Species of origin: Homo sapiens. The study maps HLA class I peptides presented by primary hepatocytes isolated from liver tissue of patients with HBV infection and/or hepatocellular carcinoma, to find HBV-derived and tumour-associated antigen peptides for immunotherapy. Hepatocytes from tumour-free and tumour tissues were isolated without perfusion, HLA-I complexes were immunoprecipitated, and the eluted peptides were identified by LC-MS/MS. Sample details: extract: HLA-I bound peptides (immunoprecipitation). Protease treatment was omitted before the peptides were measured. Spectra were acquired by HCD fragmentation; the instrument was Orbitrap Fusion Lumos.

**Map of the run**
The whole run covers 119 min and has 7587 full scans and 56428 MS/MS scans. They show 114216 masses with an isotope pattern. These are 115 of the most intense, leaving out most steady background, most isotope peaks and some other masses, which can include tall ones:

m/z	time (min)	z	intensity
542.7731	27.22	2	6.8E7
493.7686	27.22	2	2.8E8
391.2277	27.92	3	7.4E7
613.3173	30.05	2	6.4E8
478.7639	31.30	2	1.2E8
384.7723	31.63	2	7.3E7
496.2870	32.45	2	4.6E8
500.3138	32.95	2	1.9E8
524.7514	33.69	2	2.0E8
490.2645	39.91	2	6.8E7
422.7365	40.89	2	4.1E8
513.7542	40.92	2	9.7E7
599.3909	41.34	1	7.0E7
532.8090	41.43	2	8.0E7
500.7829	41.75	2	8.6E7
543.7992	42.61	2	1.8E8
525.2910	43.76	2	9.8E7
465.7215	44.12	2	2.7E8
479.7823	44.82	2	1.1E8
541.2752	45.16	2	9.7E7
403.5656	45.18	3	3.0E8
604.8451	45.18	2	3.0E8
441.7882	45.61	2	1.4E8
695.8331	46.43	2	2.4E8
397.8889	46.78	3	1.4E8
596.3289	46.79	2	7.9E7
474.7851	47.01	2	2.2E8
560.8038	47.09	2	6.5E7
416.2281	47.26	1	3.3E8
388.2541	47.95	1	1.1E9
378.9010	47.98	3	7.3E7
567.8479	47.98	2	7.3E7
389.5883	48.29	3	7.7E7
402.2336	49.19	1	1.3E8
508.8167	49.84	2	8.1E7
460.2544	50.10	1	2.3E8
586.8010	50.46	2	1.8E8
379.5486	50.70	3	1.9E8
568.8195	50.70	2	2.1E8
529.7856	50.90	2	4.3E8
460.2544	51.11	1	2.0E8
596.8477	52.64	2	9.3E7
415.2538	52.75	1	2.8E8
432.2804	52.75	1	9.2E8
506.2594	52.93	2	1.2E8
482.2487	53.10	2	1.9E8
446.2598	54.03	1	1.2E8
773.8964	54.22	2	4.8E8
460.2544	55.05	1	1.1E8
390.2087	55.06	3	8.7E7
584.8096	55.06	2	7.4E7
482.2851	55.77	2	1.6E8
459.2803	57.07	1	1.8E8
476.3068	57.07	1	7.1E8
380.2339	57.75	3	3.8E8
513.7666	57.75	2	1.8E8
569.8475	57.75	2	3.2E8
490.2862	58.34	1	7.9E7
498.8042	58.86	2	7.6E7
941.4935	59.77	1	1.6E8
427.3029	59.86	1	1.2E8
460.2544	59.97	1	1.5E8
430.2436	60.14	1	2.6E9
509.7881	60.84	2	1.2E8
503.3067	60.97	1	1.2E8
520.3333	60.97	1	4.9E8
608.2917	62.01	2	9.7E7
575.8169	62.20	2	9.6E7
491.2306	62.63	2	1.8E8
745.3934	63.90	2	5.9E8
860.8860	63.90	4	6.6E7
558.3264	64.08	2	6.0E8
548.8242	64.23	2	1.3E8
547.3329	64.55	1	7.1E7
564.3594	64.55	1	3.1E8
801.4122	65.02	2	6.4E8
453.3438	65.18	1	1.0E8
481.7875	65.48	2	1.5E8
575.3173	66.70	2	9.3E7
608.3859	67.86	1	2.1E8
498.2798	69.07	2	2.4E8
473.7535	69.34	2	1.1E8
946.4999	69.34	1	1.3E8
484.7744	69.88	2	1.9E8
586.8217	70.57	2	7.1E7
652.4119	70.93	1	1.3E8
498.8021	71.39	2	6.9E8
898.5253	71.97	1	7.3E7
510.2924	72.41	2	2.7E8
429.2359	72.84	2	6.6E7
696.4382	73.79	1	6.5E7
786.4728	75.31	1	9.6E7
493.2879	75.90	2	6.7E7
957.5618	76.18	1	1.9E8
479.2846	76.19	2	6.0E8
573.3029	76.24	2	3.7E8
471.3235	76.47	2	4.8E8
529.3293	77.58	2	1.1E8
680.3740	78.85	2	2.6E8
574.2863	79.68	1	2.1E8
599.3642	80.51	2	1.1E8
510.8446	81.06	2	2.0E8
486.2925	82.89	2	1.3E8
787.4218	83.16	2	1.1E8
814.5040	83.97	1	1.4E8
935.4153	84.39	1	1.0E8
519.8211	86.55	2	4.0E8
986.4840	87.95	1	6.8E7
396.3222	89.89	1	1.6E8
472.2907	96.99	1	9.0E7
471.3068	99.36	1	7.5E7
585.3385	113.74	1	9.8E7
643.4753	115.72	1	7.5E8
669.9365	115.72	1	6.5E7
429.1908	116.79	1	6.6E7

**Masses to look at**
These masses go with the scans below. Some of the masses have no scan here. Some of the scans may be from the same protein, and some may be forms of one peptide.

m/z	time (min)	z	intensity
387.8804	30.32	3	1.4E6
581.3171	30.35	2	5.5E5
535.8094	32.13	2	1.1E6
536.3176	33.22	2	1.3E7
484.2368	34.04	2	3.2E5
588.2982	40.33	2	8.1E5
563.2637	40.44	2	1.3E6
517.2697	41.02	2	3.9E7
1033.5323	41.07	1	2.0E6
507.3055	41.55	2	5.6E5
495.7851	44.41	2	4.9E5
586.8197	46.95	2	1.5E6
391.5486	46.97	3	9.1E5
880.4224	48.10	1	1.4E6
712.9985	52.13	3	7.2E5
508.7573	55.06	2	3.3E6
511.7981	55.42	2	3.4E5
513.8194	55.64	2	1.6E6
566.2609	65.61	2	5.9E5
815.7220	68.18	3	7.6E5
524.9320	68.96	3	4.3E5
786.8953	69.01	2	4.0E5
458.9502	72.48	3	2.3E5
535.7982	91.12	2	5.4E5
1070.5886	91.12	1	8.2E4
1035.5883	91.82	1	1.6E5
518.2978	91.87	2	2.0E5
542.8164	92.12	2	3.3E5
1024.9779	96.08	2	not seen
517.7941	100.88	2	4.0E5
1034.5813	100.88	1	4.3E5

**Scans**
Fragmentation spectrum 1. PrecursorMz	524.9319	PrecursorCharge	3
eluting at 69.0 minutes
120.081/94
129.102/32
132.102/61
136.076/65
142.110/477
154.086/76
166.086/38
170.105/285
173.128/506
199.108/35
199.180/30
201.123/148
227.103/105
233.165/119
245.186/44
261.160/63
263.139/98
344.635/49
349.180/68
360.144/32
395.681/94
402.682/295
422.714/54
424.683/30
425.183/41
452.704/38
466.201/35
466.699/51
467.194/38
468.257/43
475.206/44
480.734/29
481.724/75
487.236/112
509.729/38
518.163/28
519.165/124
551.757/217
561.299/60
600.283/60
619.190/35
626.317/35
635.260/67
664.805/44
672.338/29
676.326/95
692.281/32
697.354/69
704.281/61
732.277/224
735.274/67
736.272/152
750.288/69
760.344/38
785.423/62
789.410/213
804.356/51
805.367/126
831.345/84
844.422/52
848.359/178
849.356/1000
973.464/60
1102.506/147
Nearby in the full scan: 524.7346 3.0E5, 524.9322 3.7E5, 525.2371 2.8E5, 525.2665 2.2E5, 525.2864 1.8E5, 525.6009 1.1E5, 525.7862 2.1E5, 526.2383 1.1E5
Proposed sequence: RGGHFAAFEEPELL
How sure: 0.99
Protein: Epoxide hydrolase 1 (EPHX1, P07099)
Ions assigned:
mz,ion
120.08,imm(F)
132.10,y1
245.19,y2
349.18,b7(2+)
422.71,b8(2+)
487.24,b9(2+)
551.76,b10(2+)
600.28,b11(2+)
626.32,b6
664.81,b12(2+)
697.35,b7
844.42,b8
973.46,b9
1102.51,b10

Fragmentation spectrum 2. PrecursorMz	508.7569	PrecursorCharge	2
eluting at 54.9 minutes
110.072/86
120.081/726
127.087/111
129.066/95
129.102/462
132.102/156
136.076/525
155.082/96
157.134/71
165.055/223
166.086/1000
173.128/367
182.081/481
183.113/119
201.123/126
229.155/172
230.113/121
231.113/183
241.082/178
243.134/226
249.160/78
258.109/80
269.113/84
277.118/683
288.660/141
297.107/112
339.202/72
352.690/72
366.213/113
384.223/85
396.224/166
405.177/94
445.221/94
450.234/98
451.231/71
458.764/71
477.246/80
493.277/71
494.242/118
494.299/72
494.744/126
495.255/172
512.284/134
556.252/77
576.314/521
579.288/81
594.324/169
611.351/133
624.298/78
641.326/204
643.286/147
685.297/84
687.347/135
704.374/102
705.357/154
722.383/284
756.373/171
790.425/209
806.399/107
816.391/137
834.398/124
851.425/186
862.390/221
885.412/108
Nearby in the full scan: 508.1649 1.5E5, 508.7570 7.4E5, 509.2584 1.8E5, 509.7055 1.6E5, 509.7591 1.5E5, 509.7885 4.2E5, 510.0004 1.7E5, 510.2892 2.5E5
Proposed sequence: [-17.0265]-QVKGPTQEF
How sure: 0.99
Protein: Alpha-2-macroglobulin (A2M, P01023)
Ions assigned:
mz,ion
120.08,imm(F)
127.09,internal GP-28
155.08,internal GP
166.09,y1
183.11,a2
230.11,internal TQ
258.11,internal QE
277.12,y2-18
288.66,b6-18(2+)
339.20,b3
352.69,b7-18(2+)
384.22,internal KGPT
396.22,b4
405.18,y3-18
493.28,b5
576.31,b6-18
594.32,b6
704.37,b7-18
705.36,b7-17
722.38,b7
806.40,y7
834.40,b8-17
851.43,b8

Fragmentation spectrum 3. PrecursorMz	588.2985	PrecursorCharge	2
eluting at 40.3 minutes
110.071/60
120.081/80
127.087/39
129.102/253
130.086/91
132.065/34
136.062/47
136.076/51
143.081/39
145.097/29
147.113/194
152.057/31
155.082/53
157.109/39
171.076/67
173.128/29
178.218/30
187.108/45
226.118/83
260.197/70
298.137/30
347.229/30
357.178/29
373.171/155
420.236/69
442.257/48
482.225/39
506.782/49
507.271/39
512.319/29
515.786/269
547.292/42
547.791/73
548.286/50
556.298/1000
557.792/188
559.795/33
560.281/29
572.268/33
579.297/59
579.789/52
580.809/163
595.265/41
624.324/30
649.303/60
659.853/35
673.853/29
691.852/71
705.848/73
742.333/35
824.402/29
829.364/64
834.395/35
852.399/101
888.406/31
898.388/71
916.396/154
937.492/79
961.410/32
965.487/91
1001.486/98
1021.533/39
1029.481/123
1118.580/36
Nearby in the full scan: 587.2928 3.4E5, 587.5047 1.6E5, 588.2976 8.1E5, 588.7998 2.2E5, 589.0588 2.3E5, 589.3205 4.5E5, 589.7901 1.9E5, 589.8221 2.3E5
Proposed sequence: RQYM[+15.9949]FSSLK
How sure: 0.99
Protein: X-ray repair cross-complementing protein 5 (XRCC5, P13010)
Ions assigned:
mz,ion
120.08,imm(F)
129.10,y1-18
130.09,y1-17
136.08,imm(Y)
147.11,y1
260.20,y2
298.14,b4(2+)
347.23,y3
420.24,a3
556.30,prec-64(2+)
579.30,prec-18(2+)
579.79,prec-17(2+)
595.27,b4
742.33,b5
829.36,b6
852.40,b7-64
888.41,a7
898.39,b7-18
916.40,b7
965.49,b8-64
1001.49,a8
1029.48,b8

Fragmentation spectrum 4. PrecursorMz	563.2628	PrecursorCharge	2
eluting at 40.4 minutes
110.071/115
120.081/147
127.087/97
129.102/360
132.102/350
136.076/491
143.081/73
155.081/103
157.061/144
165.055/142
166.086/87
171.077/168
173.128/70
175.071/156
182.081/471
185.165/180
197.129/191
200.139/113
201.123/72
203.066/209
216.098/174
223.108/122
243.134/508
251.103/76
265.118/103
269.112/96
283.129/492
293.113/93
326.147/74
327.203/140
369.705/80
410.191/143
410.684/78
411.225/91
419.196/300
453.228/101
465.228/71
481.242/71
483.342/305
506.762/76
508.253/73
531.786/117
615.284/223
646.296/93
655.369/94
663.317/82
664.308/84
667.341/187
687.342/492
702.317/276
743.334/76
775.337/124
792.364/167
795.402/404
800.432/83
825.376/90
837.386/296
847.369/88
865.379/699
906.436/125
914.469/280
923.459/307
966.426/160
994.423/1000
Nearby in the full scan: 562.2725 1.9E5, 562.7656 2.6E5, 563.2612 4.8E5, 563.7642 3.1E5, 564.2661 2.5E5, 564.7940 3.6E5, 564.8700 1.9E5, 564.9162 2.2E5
Proposed sequence: SDQQRSYEI
How sure: 0.99
Protein: CDK5 regulatory subunit-associated protein 2 (CDK5RAP2, Q96SN8)
Ions assigned:
mz,ion
132.10,y1
136.08,imm(Y)
175.07,a2
203.07,b2
223.11,internal SY-28
243.13,y2-18
251.10,internal SY
265.12,internal YE-28
293.11,internal YE
453.23,y7-18(2+)
615.28,b5
667.34,y5
702.32,b6
795.40,y6
837.39,a7
847.37,b7-18
865.38,b7
906.44,y7-17
923.46,y7
966.43,a8
994.42,b8

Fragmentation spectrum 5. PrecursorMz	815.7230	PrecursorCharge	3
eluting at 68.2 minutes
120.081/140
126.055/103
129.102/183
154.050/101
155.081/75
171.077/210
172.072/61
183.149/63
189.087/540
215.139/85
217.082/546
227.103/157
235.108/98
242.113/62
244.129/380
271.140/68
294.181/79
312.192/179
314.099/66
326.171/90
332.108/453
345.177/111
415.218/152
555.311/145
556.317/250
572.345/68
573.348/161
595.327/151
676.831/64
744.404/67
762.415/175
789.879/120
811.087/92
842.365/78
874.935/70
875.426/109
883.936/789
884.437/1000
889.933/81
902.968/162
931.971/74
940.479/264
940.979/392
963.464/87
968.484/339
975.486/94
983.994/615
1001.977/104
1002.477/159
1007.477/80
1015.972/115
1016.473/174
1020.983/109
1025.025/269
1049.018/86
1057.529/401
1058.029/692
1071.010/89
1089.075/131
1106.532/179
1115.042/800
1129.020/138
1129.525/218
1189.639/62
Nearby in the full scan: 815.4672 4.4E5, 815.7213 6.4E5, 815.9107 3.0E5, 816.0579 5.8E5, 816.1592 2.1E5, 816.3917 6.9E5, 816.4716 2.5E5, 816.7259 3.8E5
Proposed sequence: SEDFSLPAYMDRRDHPLPEVA
How sure: 0.90
Protein: Cytochrome c oxidase subunit 4 isoform 1, mitochondrial (COX4I1, P13073)
Ions assigned:
mz,ion
120.08,imm(F)
189.09,a2
217.08,b2
227.10,internal PE
235.11,internal FS
314.10,b3-18
326.17,internal PEV
332.11,b3
415.22,y4
595.33,y10(2+)
744.40,y7-18
762.42,y7
874.94,y15-18(2+)
875.43,y15-17(2+)
883.94,y15(2+)
884.44,y15(2+) M+1
931.97,y16-17(2+)
940.48,y16(2+)
940.98,y16(2+) M+1
975.49,y17-17(2+)
983.99,y17(2+)
1015.97,b17(2+)
1016.47,b17(2+) M+1
1049.02,y18-17(2+)
1057.53,y18(2+)
1058.03,y18(2+) M+1
1106.53,y19-17(2+)
1115.04,y19(2+)
1129.02,b19(2+)
1129.53,b19(2+) M+1
1189.64,y10

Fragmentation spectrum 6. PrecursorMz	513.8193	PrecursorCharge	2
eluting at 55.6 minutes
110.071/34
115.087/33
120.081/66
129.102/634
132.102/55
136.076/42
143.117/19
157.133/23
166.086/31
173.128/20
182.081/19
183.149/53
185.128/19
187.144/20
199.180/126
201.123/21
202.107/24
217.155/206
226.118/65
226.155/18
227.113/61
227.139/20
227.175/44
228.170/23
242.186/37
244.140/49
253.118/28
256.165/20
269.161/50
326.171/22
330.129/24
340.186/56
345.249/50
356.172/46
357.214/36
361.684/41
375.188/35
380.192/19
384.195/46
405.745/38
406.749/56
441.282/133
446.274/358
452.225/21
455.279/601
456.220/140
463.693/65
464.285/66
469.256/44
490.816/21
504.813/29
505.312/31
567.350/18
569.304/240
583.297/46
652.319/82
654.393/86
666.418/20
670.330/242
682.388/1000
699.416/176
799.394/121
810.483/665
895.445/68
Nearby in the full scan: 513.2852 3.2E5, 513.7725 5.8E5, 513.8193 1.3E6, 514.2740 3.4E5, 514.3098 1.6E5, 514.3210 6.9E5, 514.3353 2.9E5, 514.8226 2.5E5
Proposed sequence: SRPDLLKVV
How sure: 0.99
Protein: CDK5 regulatory subunit-associated protein 2 (CDK5RAP2, Q96SN8)
Ions assigned:
mz,ion
199.18,internal LL-28
217.16,y2
227.11,b2-17
227.18,internal LL
228.17,internal KV
242.19,internal LK
244.14,b2
326.17,internal PDL
345.25,y3
405.75,b7(2+)
446.27,b8-18(2+)
455.28,b8(2+)
456.22,b4
504.81,prec-18(2+)
505.31,prec-18(2+) M+1
567.35,internal PDLLK
569.30,b5
654.39,a6
666.42,internal PDLLKV
682.39,b6
810.48,b7

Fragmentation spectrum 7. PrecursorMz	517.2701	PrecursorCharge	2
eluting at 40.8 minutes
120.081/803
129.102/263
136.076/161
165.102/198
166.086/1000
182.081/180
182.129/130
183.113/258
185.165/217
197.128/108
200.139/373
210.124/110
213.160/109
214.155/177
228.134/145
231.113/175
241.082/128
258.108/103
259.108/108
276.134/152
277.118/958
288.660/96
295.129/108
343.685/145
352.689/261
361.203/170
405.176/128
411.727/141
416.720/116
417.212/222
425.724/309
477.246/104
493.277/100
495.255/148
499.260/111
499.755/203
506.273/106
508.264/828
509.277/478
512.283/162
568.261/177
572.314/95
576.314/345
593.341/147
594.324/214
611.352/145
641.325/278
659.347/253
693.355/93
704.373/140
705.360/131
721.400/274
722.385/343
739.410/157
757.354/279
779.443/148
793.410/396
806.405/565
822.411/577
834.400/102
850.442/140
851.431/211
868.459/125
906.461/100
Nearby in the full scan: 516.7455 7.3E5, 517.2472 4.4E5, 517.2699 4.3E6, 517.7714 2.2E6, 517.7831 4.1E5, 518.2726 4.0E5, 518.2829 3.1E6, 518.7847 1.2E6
Relative to scan 2, this peptide measures about 17.03 Da heavier. Recurring here: that scan's y1 and y7. Moved by the same mass: that scan's b6 to 611.35, b7 to 739.41, b8 to 868.46.
Proposed sequence: QVKGPTQEF
How sure: 0.99
Protein: Alpha-2-macroglobulin (A2M, P01023)
Ions assigned:
mz,ion
120.08,imm(F)
166.09,y1
200.14,a2
210.12,b2-18
228.13,b2
258.11,internal QE
277.12,y2-18
295.13,y2
361.20,b7-18(2+)
405.18,y3-18
425.72,b8-18(2+)
493.28,b5-17
508.26,prec-18(2+)
593.34,b6-18
594.32,b6-17
611.35,b6
721.40,b7-18
722.39,b7-17
739.41,b7
806.41,y7
850.44,b8-18
851.43,b8-17
868.46,b8

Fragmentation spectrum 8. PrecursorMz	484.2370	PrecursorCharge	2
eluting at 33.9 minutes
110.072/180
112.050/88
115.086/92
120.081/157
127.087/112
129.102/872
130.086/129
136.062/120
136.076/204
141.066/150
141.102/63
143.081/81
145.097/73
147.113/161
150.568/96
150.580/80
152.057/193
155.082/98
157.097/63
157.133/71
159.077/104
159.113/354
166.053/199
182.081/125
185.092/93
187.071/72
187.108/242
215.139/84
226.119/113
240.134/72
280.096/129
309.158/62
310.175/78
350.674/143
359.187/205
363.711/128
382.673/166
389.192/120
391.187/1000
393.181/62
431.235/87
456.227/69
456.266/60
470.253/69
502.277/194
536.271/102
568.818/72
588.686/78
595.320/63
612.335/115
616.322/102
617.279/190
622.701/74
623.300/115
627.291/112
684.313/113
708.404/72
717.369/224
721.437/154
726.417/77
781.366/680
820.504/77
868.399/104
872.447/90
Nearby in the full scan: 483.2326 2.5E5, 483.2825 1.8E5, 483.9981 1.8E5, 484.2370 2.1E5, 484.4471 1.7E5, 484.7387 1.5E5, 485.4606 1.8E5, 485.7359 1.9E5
Proposed sequence: VSPGPHLNM[+15.9949]
How sure: 0.99
Protein: Structural maintenance of chromosomes protein 5 (SMC5, Q8IY18)
Ions assigned:
mz,ion
110.07,imm(H)
159.11,a2
166.05,y1
187.11,b2
280.10,y2
359.19,y7-64(2+)
382.67,y7-17(2+)
389.19,internal PGPH
391.19,y7(2+)
393.18,y3
502.28,internal PGPHL
616.32,internal PGPHLN
627.29,y5
684.31,y6
717.37,y7-64
781.37,y7
868.40,y8

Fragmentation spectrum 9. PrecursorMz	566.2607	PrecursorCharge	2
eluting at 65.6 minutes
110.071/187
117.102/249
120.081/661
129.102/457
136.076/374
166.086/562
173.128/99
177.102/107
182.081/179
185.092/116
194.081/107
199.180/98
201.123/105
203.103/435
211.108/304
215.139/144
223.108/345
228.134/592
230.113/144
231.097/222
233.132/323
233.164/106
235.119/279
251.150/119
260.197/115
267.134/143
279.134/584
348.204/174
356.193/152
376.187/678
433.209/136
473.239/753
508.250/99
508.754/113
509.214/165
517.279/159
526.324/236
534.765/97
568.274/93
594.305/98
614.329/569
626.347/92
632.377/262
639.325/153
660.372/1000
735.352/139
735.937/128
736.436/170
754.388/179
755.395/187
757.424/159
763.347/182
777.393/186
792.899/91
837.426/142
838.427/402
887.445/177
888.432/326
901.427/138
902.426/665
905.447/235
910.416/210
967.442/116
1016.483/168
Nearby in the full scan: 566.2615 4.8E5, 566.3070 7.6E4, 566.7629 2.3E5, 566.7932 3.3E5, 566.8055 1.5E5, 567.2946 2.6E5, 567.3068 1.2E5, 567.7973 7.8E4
Proposed sequence: TEM[+15.9949]ERVFGF
How sure: 0.98
Protein: DNA (cytosine-5)-methyltransferase 3A (DNMT3A, Q9Y6K1)
Ions assigned:
mz,ion
120.08,imm(F)
166.09,y1
203.10,a2
223.11,y2
231.10,b2
754.39,y6
837.43,y7-64
901.43,y7
Probably co-isolated: VQQYPHITF, 2+, precursor 566.79. Ions: b2 228.13, y2 267.13, b3 356.19, y4 517.28, y5 614.33, y6 777.39, y7 905.45

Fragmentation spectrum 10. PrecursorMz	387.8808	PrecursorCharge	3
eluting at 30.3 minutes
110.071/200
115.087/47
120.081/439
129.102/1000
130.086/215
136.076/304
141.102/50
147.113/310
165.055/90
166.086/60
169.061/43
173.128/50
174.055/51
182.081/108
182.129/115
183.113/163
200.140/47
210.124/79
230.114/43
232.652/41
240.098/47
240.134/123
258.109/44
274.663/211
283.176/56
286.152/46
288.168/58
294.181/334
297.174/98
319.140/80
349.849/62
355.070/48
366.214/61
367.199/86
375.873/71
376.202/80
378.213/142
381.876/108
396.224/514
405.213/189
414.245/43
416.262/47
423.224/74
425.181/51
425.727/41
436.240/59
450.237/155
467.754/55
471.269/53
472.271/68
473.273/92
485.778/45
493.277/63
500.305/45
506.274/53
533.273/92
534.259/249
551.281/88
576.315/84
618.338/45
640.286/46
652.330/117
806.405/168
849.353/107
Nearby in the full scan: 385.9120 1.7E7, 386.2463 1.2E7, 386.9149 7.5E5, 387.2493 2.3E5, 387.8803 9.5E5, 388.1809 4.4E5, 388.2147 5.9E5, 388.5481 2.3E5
Proposed sequence: QVKGPTQEFK
How sure: 0.99
Protein: Alpha-2-macroglobulin (A2M, P01023)
Ions assigned:
mz,ion
120.08,imm(F)
129.10,y1-18
130.09,y1-17
147.11,y1
200.14,a2
210.12,b2-18
230.11,internal TQ
240.10,internal QE-18
258.11,internal QE
283.18,internal KGP
294.18,y2
297.17,b6-18(2+)
381.88,prec-18(3+)
396.22,b4-17
405.21,y3-18
423.22,y3
425.73,b8-18(2+)
467.75,y8(2+)
493.28,b5-17
533.27,y4-18
534.26,y4-17
551.28,y4
652.33,y5
806.41,y7

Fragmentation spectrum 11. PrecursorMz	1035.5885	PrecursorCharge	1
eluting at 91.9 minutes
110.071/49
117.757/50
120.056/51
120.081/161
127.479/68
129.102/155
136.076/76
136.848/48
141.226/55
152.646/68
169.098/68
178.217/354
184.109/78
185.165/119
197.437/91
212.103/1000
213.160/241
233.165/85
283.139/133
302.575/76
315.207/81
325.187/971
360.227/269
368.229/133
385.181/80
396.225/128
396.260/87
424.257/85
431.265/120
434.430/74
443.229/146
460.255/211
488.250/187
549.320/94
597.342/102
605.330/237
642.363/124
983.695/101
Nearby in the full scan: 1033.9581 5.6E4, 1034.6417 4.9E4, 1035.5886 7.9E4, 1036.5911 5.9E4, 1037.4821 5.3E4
Proposed sequence: VLFAPNIYV
How sure: 0.90
Protein: Alpha-2-macroglobulin (A2M, P01023) (or a close relative)
Ions assigned:
mz,ion
120.08,imm(F)
136.08,imm(Y)
185.17,a2
213.16,b2
283.14,internal APN
325.19,internal PNI
360.23,b3
396.23,internal APNI
431.27,b4
488.25,internal PNIY
605.33,y5
642.36,b6

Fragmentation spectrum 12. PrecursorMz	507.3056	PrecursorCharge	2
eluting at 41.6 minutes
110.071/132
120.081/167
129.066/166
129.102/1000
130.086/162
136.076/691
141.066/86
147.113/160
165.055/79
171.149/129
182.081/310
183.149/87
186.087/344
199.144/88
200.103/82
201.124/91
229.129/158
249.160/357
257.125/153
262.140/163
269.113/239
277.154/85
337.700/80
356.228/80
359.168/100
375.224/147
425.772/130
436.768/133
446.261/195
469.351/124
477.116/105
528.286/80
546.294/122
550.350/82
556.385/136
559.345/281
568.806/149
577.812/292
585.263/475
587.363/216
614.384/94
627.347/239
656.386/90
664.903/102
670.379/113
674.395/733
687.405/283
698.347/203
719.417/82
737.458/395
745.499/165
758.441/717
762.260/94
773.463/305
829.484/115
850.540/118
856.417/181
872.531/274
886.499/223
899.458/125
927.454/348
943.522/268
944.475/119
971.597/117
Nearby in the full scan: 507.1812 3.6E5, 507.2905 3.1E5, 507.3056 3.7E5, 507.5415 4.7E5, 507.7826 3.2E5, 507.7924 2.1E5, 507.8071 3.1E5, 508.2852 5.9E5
Proposed sequence: YLKKVISY
How sure: 0.45
Protein: Epoxide hydrolase 1 (EPHX1, P07099), if the peptide is right
Ions assigned:
mz,ion
136.08,imm(Y)
182.08,y1
249.16,a2
269.11,y2
277.15,b2
425.77,y7(2+)
737.46,y6
745.50,b6
850.54,y7

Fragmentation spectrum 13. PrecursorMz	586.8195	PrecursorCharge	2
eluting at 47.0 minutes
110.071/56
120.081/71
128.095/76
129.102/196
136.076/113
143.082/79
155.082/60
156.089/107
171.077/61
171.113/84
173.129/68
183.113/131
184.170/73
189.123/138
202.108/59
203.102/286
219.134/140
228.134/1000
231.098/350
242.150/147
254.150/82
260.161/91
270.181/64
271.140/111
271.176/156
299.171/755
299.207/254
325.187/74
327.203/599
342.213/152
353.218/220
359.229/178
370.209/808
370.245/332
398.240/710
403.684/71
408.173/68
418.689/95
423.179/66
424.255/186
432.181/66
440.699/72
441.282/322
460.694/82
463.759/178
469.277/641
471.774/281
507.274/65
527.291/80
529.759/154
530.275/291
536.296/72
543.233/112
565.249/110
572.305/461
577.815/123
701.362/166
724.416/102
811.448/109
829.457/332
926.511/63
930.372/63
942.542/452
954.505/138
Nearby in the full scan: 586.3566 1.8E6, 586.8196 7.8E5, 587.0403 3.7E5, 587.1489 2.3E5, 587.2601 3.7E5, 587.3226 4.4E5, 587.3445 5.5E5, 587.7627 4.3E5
Proposed sequence: TELKRYYSI
How sure: 0.99
Protein: Nuclear receptor coactivator 7 (NCOA7, Q8NI08)
Ions assigned:
mz,ion
136.08,imm(Y)
203.10,a2
219.13,y2
231.10,b2
471.77,y7(2+)
527.29,y8-18(2+)
536.30,y8(2+)
577.82,prec-18(2+)
701.36,y5
811.45,y6-18
829.46,y6
926.51,a7
942.54,y7
954.51,b7

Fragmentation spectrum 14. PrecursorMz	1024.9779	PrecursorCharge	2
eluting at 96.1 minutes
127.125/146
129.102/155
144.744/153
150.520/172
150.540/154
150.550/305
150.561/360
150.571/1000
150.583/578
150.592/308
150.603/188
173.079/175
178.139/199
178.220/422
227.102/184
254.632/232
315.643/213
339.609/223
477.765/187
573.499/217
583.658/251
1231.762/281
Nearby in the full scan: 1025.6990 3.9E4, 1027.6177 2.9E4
Proposed sequence: no confident match

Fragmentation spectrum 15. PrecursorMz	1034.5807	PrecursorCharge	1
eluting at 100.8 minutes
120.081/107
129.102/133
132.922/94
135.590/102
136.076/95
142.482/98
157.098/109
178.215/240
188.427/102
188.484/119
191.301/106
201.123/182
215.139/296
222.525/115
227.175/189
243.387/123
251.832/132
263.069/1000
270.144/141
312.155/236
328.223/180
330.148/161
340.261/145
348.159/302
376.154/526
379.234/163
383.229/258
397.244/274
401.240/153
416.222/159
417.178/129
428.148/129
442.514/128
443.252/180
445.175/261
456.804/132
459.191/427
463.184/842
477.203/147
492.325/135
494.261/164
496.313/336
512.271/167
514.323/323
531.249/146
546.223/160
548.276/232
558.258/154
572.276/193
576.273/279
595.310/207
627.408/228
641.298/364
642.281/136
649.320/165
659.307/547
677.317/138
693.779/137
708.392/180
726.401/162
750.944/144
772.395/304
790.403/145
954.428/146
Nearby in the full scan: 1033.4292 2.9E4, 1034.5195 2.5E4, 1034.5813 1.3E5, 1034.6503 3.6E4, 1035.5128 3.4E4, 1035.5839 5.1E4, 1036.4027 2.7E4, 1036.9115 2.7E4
Proposed sequence: SLM[+15.9949]DLTLLL
How sure: 0.99
Protein: Tubulin-specific chaperone D (TBCD, Q9BTW9)
Ions assigned:
mz,ion
201.12,b2
227.18,y2-18
328.22,internal LTL
340.26,y3-18
348.16,b3
376.15,internal LM[+15.9949]D
443.25,internal DLTL
445.18,b4-18
463.18,b4
477.20,internal M[+15.9949]DLT
512.27,b5-64
548.28,a5
558.26,b5-18
576.27,b5
649.32,a6
659.31,b6-18
677.32,b6
726.40,b7-64
772.40,b7-18
790.40,b7

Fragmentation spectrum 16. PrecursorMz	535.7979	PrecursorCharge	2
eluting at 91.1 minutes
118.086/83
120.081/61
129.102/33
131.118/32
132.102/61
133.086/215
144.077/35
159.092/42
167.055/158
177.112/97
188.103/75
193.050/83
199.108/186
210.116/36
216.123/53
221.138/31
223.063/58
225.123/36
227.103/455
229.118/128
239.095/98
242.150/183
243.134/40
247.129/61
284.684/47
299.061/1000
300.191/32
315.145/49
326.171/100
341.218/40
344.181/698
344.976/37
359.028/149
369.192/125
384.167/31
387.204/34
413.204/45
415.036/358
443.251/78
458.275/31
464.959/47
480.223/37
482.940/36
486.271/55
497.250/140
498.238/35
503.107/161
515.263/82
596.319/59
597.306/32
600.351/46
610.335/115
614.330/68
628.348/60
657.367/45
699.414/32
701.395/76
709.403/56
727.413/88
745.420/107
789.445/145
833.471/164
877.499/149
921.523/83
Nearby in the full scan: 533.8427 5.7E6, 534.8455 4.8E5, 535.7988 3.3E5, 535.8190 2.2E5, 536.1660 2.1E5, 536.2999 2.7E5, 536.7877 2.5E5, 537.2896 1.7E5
Proposed sequence: IQWSIVPEV
How sure: 0.99
Protein: GRAM domain-containing protein 4 (GRAMD4, Q6IC98)
Ions assigned:
mz,ion
118.09,y1
159.09,imm(W)
225.12,b2-17
229.12,y2-18
242.15,b2
247.13,y2
300.19,internal SIV
326.17,y3-18
344.18,y3
369.19,internal WSI-18
387.20,internal WSI
443.25,y4
486.27,internal WSIV
497.25,b4-18
498.24,b4-17
515.26,b4
600.35,a5
610.34,b5-18
628.35,b5
709.40,b6-18
727.41,b6

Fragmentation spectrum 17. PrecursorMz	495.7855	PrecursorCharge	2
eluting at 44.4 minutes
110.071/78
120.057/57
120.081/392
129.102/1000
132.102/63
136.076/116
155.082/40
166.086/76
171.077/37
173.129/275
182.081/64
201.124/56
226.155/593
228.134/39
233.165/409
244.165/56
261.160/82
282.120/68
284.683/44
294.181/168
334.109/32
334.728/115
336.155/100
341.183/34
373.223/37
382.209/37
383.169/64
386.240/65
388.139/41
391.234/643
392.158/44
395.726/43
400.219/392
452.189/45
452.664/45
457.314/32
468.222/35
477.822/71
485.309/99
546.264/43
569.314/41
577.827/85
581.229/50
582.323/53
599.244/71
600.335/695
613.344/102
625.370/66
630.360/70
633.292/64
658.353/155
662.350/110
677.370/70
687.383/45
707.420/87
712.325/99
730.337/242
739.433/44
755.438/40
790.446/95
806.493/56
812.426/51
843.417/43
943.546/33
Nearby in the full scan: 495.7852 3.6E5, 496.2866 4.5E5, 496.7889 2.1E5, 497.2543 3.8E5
Proposed sequence: SLKGVDPKF
How sure: 0.99
Protein: Large ribosomal subunit protein eL29 (RPL29, P47914)
Ions assigned:
mz,ion
120.08,imm(F)
166.09,y1
173.13,a2
201.12,b2
294.18,y2
341.18,internal DPK
373.22,y3-18
386.24,b4
391.23,y3
395.73,y7(2+)
400.22,internal KGVD
457.31,a5
485.31,b5
582.32,b6-18
600.34,b6
662.35,y6
790.45,y7

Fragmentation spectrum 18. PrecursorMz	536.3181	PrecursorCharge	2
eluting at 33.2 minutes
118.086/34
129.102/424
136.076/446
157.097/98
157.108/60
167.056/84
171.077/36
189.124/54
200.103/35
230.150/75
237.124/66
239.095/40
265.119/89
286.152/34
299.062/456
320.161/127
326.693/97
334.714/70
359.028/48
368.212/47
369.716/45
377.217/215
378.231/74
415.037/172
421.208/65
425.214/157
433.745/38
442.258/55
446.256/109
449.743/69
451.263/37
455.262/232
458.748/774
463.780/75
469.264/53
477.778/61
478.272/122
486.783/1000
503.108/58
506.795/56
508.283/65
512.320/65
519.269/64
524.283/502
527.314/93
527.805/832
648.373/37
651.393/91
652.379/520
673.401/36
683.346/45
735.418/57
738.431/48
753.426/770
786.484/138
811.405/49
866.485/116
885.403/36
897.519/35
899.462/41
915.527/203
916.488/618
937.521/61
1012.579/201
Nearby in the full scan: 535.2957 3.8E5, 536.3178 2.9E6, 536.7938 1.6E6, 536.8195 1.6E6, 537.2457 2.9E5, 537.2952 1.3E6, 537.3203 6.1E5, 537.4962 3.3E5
Proposed sequence: RELIRSQAV
How sure: 0.99
Protein: PALM2-AKAP2 fusion protein (PALM2AKAP2, Q9Y2D5)
Ions assigned:
mz,ion
118.09,y1
189.12,y2
286.15,b2
334.71,b5(2+)
369.72,b6-17(2+)
378.23,b6(2+)
433.75,b7-17(2+)
442.26,b7(2+)
469.26,b8-17(2+)
477.78,b8(2+)
512.32,b4
527.31,prec-18(2+)
527.81,prec-17(2+)
651.39,b5-17
673.40,y6
738.43,b6-17
786.48,y7
866.49,b7-17
897.52,y8-18
915.53,y8
937.52,b8-17

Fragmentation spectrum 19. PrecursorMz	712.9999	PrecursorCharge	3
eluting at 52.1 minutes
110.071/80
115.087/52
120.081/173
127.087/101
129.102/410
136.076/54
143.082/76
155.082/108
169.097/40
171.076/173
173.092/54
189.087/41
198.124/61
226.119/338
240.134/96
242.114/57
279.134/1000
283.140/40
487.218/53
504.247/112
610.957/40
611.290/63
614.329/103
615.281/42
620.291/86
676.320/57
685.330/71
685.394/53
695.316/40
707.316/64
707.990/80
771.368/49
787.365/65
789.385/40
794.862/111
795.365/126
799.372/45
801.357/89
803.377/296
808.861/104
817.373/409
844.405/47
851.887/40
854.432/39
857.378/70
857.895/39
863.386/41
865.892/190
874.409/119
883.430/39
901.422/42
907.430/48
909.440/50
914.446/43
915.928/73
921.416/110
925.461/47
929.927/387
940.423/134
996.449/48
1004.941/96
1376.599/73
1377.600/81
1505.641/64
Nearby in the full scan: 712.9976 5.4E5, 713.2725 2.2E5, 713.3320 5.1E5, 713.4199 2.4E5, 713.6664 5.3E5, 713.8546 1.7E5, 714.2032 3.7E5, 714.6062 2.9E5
Proposed sequence: KEAEEEFWYRQHPQPY
How sure: 0.90
Protein: NADH dehydrogenase [ubiquinone] 1 beta subcomplex subunit 9 (NDUFB9, Q9Y6M9)
Ions assigned:
mz,ion
110.07,imm(H)
120.08,imm(F)
136.08,imm(Y)
198.12,internal PQ-28
226.12,internal PQ
240.13,b2-18
279.13,y2
487.22,y4-17
504.25,y4
707.32,prec-17(3+)
808.86,b12-17(2+)
817.37,b12(2+)
857.38,b13-17(2+)
863.39,b7
865.89,b13(2+)
921.42,b14-17(2+)
925.46,y7
929.93,b14(2+)
940.42,y14(2+)
1004.94,y15(2+)

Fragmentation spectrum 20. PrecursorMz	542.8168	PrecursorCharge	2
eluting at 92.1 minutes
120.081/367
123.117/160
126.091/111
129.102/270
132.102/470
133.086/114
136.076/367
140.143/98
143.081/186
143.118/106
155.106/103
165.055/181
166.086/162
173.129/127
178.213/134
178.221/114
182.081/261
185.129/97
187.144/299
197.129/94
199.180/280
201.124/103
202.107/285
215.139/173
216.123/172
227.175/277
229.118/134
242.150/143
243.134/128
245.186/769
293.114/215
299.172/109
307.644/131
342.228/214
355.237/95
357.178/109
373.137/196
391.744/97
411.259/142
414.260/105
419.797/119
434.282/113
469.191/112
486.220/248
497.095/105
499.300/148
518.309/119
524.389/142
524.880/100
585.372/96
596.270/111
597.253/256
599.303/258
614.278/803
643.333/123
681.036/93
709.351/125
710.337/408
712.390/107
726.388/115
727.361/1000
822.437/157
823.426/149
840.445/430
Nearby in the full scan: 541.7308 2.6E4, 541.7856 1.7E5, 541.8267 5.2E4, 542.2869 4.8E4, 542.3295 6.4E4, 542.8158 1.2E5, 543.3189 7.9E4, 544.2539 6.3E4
Proposed sequence: QLDEQILLL
How sure: 0.99
Protein: PALM2-AKAP2 fusion protein (PALM2AKAP2, Q9Y2D5)
Ions assigned:
mz,ion
132.10,y1
201.12,internal LD-28
227.18,y2-18
229.12,internal LD
242.15,b2
245.19,y2
355.24,internal QIL
357.18,b3
373.14,internal DEQ
469.19,b4-17
486.22,b4
596.27,b5-18
597.25,b5-17
614.28,b5
709.35,b6-18
710.34,b6-17
727.36,b6
822.44,b7-18
823.43,b7-17
840.45,b7

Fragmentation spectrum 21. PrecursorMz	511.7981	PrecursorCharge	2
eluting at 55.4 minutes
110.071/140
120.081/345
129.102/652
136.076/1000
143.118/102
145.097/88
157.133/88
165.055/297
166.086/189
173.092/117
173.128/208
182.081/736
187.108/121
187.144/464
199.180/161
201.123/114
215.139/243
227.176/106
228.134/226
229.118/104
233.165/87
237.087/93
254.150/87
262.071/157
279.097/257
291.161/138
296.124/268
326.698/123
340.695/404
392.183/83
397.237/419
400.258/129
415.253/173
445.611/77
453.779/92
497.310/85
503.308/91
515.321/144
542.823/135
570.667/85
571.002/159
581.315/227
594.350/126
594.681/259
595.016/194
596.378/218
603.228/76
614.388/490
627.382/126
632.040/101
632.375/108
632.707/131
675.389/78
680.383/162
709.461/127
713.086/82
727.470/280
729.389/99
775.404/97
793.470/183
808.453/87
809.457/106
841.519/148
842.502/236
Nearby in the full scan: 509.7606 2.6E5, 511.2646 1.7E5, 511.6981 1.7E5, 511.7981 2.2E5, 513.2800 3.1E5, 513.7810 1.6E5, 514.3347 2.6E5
Proposed sequence: TLKATVLNY
How sure: 0.99
Protein: Alpha-2-macroglobulin (A2M, P01023) (or a close relative)
Ions assigned:
mz,ion
136.08,imm(Y)
145.10,internal AT-28
173.09,internal AT
173.13,internal TV-28
182.08,y1
187.14,a2
201.12,internal TV
215.14,b2
228.13,internal LN
279.10,y2-17
296.12,y2
392.18,y3-17
400.26,internal KATV
497.31,b5-18
515.32,b5
596.38,b6-18
614.39,b6
709.46,b7-18
727.47,b7
808.45,y7
841.52,b8

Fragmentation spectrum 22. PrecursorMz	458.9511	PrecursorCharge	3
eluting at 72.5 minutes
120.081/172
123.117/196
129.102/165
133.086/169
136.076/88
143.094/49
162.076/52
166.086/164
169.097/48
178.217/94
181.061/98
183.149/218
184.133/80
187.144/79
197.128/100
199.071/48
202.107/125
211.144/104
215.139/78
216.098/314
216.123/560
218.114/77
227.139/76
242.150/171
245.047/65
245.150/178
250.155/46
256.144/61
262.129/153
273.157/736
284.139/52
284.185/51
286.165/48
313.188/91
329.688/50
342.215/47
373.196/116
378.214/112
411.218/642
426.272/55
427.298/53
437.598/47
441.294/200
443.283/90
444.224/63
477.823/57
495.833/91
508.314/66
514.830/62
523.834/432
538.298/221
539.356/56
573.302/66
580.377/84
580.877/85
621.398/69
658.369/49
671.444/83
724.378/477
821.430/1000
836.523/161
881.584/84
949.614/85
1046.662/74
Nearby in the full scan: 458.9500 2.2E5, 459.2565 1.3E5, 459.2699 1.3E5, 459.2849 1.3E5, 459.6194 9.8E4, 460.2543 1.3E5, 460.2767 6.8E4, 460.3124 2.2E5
Proposed sequence: SQIPLSKIKTLF
How sure: 0.99
Protein: X-ray repair cross-complementing protein 5 (XRCC5, P13010)
Ions assigned:
mz,ion
120.08,imm(F)
166.09,y1
199.07,b2-17
216.10,b2
508.31,y4
514.83,y9-18(2+)
523.83,y9(2+)
580.38,y10(2+)
580.88,y10(2+) M+1
621.40,y5
836.52,y7
949.61,y8
1046.66,y9

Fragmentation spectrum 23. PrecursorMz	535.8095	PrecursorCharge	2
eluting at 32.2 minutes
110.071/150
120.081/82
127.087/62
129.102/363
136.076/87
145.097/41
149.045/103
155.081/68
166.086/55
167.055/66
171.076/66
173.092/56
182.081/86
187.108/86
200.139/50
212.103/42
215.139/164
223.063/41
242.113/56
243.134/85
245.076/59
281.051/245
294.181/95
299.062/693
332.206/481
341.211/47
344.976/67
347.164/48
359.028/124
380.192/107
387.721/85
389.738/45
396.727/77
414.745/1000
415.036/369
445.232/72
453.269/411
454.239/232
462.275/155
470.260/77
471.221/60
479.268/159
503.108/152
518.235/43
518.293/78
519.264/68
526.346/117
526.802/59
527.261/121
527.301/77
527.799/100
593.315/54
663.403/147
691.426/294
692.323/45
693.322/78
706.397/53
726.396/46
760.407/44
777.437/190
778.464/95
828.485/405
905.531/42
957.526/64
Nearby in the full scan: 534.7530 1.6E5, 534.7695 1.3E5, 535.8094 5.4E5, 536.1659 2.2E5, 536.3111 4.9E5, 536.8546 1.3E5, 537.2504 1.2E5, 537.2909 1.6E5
Proposed sequence: LEHGRIAKF
How sure: 0.99
Protein: DNA (cytosine-5)-methyltransferase 3A (DNMT3A, Q9Y6K1)
Ions assigned:
mz,ion
110.07,imm(H)
120.08,imm(F)
166.09,y1
200.14,internal AK
215.14,a2
243.13,b2
294.18,y2
380.19,b3
414.75,y7(2+)
453.27,b8(2+)
470.26,y8-18(2+)
479.27,y8(2+)
526.80,prec-18(2+)
527.30,prec-17(2+)
527.80,prec-17(2+) M+1
593.32,b5
691.43,y6
706.40,b6
760.41,b7-17
777.44,b7
828.49,y7
905.53,b8
957.53,y8

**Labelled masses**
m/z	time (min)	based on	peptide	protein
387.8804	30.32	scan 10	QVKGPTQEFK	A2M
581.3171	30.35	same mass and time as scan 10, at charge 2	QVKGPTQEFK	A2M
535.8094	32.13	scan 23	LEHGRIAKF	DNMT3A
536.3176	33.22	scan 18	RELIRSQAV	PALM2AKAP2
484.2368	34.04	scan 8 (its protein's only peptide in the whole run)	VSPGPHLNM[+15.9949]	SMC5 (rests on one peptide)
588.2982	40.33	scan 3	RQYM[+15.9949]FSSLK	XRCC5
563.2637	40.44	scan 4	SDQQRSYEI	CDK5RAP2
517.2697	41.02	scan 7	QVKGPTQEF	A2M
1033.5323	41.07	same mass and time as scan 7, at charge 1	QVKGPTQEF	A2M
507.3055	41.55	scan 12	YLKKVISY (only a guess)	EPHX1, if the peptide is right
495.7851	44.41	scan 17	SLKGVDPKF	RPL29
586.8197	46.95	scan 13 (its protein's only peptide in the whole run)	TELKRYYSI	NCOA7 (rests on one peptide)
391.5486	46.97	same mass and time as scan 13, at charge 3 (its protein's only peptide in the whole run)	TELKRYYSI	NCOA7 (rests on one peptide)
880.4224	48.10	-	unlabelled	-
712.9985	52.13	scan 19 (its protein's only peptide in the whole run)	KEAEEEFWYRQHPQPY	NDUFB9 (rests on one peptide)
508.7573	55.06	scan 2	[-17.0265]-QVKGPTQEF	A2M
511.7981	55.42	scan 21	TLKATVLNY	A2M (or a close relative)
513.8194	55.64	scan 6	SRPDLLKVV	CDK5RAP2
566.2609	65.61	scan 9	TEM[+15.9949]ERVFGF	DNMT3A
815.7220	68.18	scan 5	SEDFSLPAYMDRRDHPLPEVA	COX4I1
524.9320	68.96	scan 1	RGGHFAAFEEPELL	EPHX1
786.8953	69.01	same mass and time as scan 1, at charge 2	RGGHFAAFEEPELL	EPHX1
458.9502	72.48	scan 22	SQIPLSKIKTLF	XRCC5
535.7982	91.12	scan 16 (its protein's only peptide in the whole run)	IQWSIVPEV	GRAMD4 (rests on one peptide)
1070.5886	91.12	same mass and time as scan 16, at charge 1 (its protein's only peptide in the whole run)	IQWSIVPEV	GRAMD4 (rests on one peptide)
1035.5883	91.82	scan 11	VLFAPNIYV	A2M (or a close relative)
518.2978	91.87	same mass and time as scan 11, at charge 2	VLFAPNIYV	A2M (or a close relative)
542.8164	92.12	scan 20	QLDEQILLL	PALM2AKAP2
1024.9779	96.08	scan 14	unlabelled	-
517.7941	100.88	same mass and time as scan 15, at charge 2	SLM[+15.9949]DLTLLL	TBCD
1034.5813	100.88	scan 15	SLM[+15.9949]DLTLLL	TBCD

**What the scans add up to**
- Scans 2, 7, 10, 11 and 21: 4 peptides of Alpha-2-macroglobulin (A2M, P01023). These scans cover residues 106-115, 809-817 and 978-986 of its 1474 residues. 2 of the peptides could also come from a close relative.
- Scans 3 and 22: 2 peptides of X-ray repair cross-complementing protein 5 (XRCC5, P13010). These scans cover residues 431-439 and 526-537 of its 732 residues.
- Scans 4 and 6: 2 peptides of CDK5 regulatory subunit-associated protein 2 (CDK5RAP2, Q96SN8). These scans cover residues 791-799 and 1041-1049 of its 1893 residues.
- Scans 9 and 23: 2 peptides of DNA (cytosine-5)-methyltransferase 3A (DNMT3A, Q9Y6K1). These scans cover residues 819-827 and 862-870 of its 912 residues.
- Scans 18 and 20: 2 peptides of PALM2-AKAP2 fusion protein (PALM2AKAP2, Q9Y2D5). These scans cover residues 30-38 and 454-462 of its 1103 residues.